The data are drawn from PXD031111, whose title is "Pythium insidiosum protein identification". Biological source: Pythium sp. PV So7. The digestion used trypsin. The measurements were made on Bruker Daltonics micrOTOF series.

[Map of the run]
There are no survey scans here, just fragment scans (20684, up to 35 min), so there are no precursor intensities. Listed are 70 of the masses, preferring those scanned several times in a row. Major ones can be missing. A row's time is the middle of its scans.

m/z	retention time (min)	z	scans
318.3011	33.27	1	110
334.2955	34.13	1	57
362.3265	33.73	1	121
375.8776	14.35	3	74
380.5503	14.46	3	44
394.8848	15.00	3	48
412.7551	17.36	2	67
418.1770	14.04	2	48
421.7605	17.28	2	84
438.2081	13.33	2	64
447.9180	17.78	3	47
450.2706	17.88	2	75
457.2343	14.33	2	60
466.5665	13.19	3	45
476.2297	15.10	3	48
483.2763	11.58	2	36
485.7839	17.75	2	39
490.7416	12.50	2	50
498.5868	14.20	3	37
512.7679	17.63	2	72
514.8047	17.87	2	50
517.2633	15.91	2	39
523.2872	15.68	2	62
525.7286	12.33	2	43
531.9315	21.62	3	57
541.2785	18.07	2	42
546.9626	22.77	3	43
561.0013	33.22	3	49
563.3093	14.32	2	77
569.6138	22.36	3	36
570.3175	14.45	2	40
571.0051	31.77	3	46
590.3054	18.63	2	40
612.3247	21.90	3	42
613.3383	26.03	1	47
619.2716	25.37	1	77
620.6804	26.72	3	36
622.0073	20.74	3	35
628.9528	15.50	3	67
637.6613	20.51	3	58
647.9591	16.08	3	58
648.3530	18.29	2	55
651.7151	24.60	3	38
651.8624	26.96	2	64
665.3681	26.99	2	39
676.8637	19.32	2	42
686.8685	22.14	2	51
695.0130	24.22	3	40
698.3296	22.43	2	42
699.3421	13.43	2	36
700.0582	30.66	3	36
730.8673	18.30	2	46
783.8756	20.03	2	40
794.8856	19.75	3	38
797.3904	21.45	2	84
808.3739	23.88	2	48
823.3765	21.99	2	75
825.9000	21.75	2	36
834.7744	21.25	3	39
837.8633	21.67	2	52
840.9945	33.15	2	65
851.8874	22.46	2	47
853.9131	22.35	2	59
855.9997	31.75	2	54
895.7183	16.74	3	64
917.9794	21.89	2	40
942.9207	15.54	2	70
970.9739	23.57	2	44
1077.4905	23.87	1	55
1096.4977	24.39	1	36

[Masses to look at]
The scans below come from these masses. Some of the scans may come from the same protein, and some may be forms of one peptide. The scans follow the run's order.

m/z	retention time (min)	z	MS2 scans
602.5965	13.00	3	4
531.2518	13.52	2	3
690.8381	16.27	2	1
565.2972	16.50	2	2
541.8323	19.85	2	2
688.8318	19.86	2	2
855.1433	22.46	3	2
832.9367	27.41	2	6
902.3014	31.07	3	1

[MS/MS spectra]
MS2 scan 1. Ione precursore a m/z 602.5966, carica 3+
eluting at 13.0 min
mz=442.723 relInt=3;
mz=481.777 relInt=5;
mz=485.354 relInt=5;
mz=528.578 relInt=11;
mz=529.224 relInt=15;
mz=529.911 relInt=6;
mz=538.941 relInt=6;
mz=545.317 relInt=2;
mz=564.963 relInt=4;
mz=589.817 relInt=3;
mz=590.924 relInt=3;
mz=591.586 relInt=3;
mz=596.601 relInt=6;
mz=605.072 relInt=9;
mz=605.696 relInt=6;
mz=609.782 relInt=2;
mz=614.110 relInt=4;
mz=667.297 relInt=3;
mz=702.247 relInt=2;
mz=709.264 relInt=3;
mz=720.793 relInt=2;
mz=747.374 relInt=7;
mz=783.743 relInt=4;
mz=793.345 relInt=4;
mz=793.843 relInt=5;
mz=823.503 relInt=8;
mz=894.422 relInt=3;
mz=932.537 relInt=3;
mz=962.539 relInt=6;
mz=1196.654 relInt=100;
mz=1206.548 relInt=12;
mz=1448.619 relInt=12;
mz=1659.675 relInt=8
Candidates, best first:
* GYHDDNGYHGWDGGKK | firm, 99%
Protein: glucan endo-1,3-beta-D-glucosidase (P43SY_006337, A0AAD5Q6S5, Pythium insidiosum)
Peaks accounted for: 442.723: y8^2, 609.782: y11^2, 667.297: y12^2, 702.247: b6, 709.264: b12^2, 747.374: y7, 793.345: y14^2, 793.843: y14^2 iso1, 1448.619: y13, 1659.675: b15

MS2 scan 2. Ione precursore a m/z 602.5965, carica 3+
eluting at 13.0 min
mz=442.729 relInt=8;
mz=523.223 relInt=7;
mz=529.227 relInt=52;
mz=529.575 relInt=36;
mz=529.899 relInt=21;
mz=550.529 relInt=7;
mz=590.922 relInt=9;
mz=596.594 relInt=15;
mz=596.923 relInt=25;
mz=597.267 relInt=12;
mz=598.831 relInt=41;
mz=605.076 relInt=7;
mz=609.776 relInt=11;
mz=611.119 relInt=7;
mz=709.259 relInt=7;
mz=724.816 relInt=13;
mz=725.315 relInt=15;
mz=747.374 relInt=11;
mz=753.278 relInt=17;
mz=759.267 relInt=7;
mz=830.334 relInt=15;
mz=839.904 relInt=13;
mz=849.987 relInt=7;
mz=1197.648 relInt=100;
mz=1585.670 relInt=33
The same precursor as scan 1 and at about the same time. Recurring here: that scan's b12^2, y7, y8^2 and y11^2.
Candidates, best first:
* GYHDDNGYHGWDGGKK | firm, 99%
Protein: glucan endo-1,3-beta-D-glucosidase (P43SY_006337, A0AAD5Q6S5, Pythium insidiosum)
Peaks accounted for: 442.729: y8^2, 529.227: y14^3, 596.594: p-18^3, 596.923: p-17^3, 609.776: y11^2, 709.259: b12^2, 724.816: y13^2, 725.315: y13^2 iso1, 747.374: y7, 759.267: b7, 830.334: b15^2, 1585.670: y14

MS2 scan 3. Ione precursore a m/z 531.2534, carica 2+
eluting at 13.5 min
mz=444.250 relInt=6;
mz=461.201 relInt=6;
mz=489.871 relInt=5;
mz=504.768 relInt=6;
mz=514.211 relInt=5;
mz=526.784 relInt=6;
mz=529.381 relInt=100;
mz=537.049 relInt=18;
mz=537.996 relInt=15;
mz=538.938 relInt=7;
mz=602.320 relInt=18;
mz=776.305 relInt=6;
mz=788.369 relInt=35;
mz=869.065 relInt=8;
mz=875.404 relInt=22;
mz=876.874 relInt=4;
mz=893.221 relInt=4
Candidates, best first:
* WSGEASPAEK | good, 90%
Protein: Apple domain-containing protein (P43SY_009995, A0AAD5Q515, Pythium insidiosum)
Peaks accounted for: 444.250: y4, 602.320: y6, 788.369: y8, 875.404: y9

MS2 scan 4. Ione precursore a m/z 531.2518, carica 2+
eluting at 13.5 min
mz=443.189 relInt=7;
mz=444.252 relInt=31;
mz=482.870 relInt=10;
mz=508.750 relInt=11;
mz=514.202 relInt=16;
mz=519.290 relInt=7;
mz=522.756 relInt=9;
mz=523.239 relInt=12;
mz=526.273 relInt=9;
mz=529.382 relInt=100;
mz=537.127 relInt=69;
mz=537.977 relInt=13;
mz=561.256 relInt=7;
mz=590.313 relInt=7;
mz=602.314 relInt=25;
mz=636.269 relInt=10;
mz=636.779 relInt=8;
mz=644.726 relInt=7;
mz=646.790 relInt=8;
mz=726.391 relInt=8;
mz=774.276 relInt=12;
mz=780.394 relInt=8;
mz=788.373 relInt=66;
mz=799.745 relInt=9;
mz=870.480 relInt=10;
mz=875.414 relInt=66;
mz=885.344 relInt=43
The same precursor as scan 3 and at about the same time. Recurring here: that scan's y4, y6, y8 and y9.
Candidates, best first:
* WSGEASPAEK | good, 90%
Protein: Apple domain-containing protein (P43SY_009995, A0AAD5Q515, Pythium insidiosum)
Peaks accounted for: 444.252: y4, 602.314: y6, 788.373: y8, 875.414: y9

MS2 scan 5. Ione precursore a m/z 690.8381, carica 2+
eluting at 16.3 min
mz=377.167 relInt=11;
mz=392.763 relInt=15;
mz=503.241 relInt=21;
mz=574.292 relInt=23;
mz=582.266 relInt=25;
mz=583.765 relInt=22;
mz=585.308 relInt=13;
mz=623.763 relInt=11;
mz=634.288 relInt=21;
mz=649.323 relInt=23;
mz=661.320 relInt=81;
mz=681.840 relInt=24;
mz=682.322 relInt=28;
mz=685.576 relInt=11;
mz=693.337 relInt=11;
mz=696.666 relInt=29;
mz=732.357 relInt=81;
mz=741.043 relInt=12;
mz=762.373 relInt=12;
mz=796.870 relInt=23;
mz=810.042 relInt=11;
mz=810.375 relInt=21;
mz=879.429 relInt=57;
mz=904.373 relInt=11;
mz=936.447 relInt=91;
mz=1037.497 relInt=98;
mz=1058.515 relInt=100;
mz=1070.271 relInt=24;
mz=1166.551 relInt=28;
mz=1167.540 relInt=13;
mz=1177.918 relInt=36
Candidates, best first:
* ITETGFASAGSSPR | firm, 99%
Protein: glucan endo-1,3-beta-D-glucosidase (P43SY_008354, A0AAD5M8P0, Pythium insidiosum)
Peaks accounted for: 574.292: y6, 583.765: y12^2, 634.288: y13^2, 649.323: b6, 661.320: y7, 681.840: p-18^2, 682.322: p-17^2, 732.357: y8, 879.429: y9, 936.447: y10, 1037.497: y11, 1166.551: y12

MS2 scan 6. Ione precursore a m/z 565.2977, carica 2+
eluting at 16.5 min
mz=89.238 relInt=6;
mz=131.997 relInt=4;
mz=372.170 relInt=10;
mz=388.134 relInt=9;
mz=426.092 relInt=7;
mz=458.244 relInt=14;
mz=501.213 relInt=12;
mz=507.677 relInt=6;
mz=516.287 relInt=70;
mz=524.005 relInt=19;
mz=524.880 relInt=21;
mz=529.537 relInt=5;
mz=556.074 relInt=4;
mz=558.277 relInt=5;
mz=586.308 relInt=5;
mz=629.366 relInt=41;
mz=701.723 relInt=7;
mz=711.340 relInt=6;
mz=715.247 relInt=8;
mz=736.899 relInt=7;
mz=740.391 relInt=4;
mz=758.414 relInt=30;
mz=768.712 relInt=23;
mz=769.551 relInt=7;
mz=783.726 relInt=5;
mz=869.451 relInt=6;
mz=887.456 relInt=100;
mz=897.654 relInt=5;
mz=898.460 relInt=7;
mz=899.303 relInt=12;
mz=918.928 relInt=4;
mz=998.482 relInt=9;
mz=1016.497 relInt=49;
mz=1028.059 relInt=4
Candidates, best first:
* LEEELQNVR | good, 95%
Protein: Uncharacterized protein (Poli38472_013202, A0A8K1C2L2, Pythium oligandrum)
Peaks accounted for: 372.170: b3, 388.134: int EEE, 501.213: b4, 516.287: y4, 629.366: y5, 758.414: y6, 869.451: y7-18, 887.456: y7, 998.482: y8-18, 1016.497: y8

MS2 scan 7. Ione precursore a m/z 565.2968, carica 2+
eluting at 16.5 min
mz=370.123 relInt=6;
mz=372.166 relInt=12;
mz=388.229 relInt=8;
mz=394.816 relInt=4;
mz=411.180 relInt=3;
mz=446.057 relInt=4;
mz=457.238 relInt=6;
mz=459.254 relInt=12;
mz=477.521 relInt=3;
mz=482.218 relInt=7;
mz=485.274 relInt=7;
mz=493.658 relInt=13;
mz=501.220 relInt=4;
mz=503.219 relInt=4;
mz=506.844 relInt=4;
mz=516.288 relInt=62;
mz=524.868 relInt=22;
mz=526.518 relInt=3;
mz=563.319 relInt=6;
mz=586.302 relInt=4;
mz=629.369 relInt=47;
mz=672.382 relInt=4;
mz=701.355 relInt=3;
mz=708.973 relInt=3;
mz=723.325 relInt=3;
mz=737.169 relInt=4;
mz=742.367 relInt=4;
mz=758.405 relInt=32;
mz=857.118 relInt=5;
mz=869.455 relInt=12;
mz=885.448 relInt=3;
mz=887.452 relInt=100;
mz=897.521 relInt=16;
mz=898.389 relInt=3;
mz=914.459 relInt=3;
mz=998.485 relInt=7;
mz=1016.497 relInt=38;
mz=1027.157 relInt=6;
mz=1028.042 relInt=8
The same precursor as scan 6 and at about the same time. The peaks in common include scan 6's b4, y4, y5, y6, y7 and y8.
Candidates, best first:
* LEEELQNVR | firm, 99%
Protein: Uncharacterized protein (Poli38472_013202, A0A8K1C2L2, Pythium oligandrum)
Peaks accounted for: 388.229: y3, 501.220: b4, 516.288: y4, 629.369: y5, 742.367: b6, 758.405: y6, 869.455: y7-18, 887.452: y7, 998.485: y8-18, 1016.497: y8

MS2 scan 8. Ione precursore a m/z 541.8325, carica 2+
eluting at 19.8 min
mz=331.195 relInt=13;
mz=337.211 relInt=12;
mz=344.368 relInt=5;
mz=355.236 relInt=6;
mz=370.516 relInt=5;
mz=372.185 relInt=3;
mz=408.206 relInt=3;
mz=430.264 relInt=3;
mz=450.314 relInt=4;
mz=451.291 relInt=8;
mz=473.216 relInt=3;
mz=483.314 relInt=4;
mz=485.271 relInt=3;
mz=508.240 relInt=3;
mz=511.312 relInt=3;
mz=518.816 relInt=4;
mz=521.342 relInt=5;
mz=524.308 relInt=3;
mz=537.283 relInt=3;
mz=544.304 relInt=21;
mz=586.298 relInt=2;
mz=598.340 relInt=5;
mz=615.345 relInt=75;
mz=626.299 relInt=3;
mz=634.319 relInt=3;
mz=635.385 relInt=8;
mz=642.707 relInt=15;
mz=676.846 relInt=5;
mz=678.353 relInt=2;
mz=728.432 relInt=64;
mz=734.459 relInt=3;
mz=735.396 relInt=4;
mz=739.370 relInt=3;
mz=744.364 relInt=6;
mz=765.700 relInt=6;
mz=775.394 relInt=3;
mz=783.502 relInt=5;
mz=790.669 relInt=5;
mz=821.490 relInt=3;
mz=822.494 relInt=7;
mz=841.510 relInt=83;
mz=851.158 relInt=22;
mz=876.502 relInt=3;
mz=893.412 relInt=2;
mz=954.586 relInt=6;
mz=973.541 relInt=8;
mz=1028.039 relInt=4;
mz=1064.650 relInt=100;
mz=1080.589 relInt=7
Candidates, best first:
* QLLLANVSPK | firm, 99%
Protein: CBM21 domain-containing protein (P43SY_009669, A0AAD5Q5A6, Pythium insidiosum)
Peaks accounted for: 331.195: y3, 355.236: b3, 372.185: int ANVS, 430.264: y4, 450.314: b4-18, 451.291: b4-17, 521.342: b5-18, 544.304: y5, 615.345: y6, 635.385: b6-18, 728.432: y7, 734.459: b7-18, 821.490: b8-18, 841.510: y8, 954.586: y9

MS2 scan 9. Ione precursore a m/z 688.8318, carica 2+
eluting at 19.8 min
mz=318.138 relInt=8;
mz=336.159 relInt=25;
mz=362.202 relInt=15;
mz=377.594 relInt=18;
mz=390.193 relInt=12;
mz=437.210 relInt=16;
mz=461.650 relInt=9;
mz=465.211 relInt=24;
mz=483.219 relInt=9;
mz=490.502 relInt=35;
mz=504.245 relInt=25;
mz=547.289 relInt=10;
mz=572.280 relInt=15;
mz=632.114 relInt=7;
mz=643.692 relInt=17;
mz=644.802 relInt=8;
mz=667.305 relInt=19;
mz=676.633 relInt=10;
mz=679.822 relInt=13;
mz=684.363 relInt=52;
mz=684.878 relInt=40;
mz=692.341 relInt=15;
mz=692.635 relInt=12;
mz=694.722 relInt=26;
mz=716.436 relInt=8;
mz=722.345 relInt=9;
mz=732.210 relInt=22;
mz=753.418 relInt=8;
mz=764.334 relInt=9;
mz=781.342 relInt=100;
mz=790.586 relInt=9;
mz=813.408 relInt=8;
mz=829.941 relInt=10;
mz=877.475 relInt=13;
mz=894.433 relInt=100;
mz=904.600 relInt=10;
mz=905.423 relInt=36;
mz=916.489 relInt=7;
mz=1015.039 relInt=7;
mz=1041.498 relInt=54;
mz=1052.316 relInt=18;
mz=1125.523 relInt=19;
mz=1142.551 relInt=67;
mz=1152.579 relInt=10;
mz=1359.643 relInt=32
Candidates, best first:
* AYTFINYNADGK | firm, 99%
Protein: Apple domain-containing protein (P43SY_009995, A0AAD5Q515, Pythium insidiosum)
Peaks accounted for: 336.159: b3, 390.193: y4, 465.211: b4-18, 483.219: b4, 504.245: y5, 644.802: y11-17^2, 667.305: y6, 679.822: p-18^2, 692.341: b6-18, 764.334: y7-17, 781.342: y7, 894.433: y8, 1041.498: y9, 1125.523: y10-17, 1142.551: y10

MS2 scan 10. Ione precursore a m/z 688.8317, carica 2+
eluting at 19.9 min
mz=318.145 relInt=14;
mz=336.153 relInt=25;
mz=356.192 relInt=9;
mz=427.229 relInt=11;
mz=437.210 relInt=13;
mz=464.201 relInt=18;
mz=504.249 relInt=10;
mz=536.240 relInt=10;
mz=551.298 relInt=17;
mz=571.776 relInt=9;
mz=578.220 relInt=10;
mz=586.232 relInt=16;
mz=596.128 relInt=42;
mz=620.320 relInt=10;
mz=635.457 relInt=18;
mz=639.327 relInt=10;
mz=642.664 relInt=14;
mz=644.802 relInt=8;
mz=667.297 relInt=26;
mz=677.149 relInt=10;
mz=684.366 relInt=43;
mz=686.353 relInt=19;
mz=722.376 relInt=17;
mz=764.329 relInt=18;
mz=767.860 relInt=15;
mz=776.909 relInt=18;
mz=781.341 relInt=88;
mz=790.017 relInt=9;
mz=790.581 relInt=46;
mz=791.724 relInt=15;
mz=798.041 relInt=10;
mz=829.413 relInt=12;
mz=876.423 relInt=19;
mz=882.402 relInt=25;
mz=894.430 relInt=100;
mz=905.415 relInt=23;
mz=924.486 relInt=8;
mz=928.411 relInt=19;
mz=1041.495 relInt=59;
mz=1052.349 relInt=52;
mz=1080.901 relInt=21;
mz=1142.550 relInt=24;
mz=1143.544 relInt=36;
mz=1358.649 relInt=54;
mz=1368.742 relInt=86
Same precursor as scan 9 and at about the same time. The peaks in common include scan 9's b3, y5, y6, y7, y8, y9 and y10.
Candidates, best first:
* AYTFINYNADGK | firm, 99%
Protein: Apple domain-containing protein (P43SY_009995, A0AAD5Q515, Pythium insidiosum)
Peaks accounted for: 318.145: b3-18, 336.153: b3, 504.249: y5, 571.776: y10^2, 644.802: y11-17^2, 667.297: y6, 764.329: y7-17, 781.341: y7, 876.423: y8-18, 894.430: y8, 1041.495: y9, 1142.550: y10

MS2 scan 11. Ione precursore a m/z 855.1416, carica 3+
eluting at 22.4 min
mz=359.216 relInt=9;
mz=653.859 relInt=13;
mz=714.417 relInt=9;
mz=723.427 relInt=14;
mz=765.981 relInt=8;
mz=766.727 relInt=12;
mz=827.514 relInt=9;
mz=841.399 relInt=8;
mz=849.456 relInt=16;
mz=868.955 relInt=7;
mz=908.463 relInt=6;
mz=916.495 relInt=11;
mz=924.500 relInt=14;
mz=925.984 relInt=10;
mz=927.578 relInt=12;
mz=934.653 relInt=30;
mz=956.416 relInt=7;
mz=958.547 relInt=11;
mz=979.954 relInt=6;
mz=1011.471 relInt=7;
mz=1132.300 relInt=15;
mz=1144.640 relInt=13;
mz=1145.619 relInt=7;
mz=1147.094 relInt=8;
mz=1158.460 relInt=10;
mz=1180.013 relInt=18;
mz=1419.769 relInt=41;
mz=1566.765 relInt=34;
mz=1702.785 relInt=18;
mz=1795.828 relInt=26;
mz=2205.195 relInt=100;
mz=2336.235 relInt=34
Candidates, best first:
* VKMPAGSKPNQPAIWMLNAQILR | good, 90%
Protein: glucan endo-1,3-beta-D-glucosidase (P43SY_006337, A0AAD5Q6S5, Pythium insidiosum)
Peaks accounted for: 359.216: b3, 653.859: b13^2, 714.417: y6, 827.514: y7, 849.456: p-17^3, 868.955: b16^2, 916.495: b17-18^2, 958.547: y8, 1144.640: y9, 1419.769: b14, 2205.195: y20, 2336.235: y21

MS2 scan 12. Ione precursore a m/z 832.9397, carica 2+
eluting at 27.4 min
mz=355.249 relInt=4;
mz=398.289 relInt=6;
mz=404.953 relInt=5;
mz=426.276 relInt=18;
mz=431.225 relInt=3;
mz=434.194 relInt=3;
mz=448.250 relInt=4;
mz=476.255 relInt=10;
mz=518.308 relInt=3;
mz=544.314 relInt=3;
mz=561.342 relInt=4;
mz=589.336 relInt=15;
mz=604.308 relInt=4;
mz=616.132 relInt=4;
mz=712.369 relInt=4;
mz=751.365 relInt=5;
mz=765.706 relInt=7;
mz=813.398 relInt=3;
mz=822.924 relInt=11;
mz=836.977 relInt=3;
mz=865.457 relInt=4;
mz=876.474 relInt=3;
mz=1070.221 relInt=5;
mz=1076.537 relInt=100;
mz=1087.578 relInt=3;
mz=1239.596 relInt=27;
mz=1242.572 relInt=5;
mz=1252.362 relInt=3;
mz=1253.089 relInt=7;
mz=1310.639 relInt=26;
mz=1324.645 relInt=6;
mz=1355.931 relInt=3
Candidates, best first:
* AGIIAYPDIFGLDSGR | good, 90%
Protein: Dienelactone hydrolase domain-containing protein (P43SY_003068, A0AAD5QA57, Pythium insidiosum)
Peaks accounted for: 426.276: b5, 434.194: y4, 561.342: a6, 589.336: b6, 604.308: y6, 712.369: y13^2, 751.365: y7, 1076.537: y10, 1239.596: y11, 1310.639: y12

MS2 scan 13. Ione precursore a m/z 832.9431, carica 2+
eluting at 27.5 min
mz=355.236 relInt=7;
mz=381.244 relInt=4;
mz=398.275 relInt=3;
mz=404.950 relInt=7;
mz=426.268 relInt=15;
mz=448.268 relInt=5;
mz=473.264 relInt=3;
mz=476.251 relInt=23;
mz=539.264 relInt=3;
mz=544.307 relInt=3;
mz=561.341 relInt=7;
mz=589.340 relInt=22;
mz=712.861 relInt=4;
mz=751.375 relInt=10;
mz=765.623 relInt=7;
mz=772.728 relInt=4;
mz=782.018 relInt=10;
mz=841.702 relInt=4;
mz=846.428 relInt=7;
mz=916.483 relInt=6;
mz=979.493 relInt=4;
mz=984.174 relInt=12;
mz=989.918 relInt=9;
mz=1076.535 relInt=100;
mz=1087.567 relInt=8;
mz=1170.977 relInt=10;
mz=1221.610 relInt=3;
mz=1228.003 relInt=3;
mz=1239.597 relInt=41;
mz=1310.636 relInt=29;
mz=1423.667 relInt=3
Same precursor as scan 12 and at about the same time. Recurring here: scan 12's b5, b6, y7, y10, y11 and y12.
Candidates, best first:
* AGIIAYPDIFGLDSGR | good, 90%
Protein: Dienelactone hydrolase domain-containing protein (P43SY_003068, A0AAD5QA57, Pythium insidiosum)
Peaks accounted for: 355.236: b4, 398.275: a5, 426.268: b5, 561.341: a6, 589.340: b6, 751.375: y7, 979.493: y9, 1076.535: y10, 1221.610: y11-18, 1239.597: y11, 1310.636: y12

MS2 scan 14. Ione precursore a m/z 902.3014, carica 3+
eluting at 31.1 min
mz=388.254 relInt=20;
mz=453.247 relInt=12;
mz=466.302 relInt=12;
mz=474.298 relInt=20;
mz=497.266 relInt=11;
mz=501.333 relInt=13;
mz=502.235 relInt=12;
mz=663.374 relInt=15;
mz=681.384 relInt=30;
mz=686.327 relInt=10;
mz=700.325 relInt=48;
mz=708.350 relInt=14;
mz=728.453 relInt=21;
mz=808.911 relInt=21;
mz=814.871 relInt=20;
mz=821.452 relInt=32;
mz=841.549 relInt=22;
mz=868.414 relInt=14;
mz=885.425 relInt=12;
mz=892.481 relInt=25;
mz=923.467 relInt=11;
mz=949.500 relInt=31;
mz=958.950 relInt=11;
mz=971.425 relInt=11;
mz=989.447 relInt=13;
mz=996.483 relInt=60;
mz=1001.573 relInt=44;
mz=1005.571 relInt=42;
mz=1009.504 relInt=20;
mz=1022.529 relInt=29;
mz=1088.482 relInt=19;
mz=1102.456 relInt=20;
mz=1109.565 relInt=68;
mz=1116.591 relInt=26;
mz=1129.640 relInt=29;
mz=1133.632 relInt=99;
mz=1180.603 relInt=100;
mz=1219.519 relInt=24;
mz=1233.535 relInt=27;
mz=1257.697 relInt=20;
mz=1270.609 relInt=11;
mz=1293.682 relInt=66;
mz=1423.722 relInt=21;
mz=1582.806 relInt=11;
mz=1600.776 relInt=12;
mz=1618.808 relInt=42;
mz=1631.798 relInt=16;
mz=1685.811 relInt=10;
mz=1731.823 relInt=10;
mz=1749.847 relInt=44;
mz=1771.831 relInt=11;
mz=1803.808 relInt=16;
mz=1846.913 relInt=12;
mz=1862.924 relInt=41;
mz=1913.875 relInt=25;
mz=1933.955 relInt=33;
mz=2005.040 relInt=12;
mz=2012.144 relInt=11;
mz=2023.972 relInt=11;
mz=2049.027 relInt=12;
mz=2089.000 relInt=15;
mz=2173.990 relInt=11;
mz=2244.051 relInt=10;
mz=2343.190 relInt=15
Candidates, best first: none found

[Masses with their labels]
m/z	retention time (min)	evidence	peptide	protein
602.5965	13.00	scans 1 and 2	GYHDDNGYHGWDGGKK	glucan endo-1,3-beta-D-glucosidase (A0AAD5Q6S5)
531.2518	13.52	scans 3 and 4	WSGEASPAEK	Apple domain-containing protein (A0AAD5Q515)
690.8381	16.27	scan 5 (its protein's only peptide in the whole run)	ITETGFASAGSSPR	glucan endo-1,3-beta-D-glucosidase (A0AAD5M8P0) (rests on one peptide)
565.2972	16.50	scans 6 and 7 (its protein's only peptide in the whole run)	LEEELQNVR	Uncharacterized protein (A0A8K1C2L2) (rests on one peptide)
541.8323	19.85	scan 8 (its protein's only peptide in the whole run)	QLLLANVSPK	CBM21 domain-containing protein (A0AAD5Q5A6) (rests on one peptide)
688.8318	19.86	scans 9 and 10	AYTFINYNADGK	Apple domain-containing protein (A0AAD5Q515)
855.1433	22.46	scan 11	VKMPAGSKPNQPAIWMLNAQILR	glucan endo-1,3-beta-D-glucosidase (A0AAD5Q6S5)
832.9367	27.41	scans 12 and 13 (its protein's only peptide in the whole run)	AGIIAYPDIFGLDSGR	Dienelactone hydrolase domain-containing protein (A0AAD5QA57) (rests on one peptide)
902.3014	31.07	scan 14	unknown	-

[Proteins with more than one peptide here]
- Scans 1, 2 and 11: 2 peptides of glucan endo-1,3-beta-D-glucosidase (P43SY_006337, A0AAD5Q6S5, Pythium insidiosum). These scans cover residues 417-432 and 438-460 of its 570 residues.
- Scans 3, 4, 9 and 10: 2 peptides of Apple domain-containing protein (P43SY_009995, A0AAD5Q515, Pythium insidiosum). These scans cover residues 172-181 and 560-571 of its 833 residues.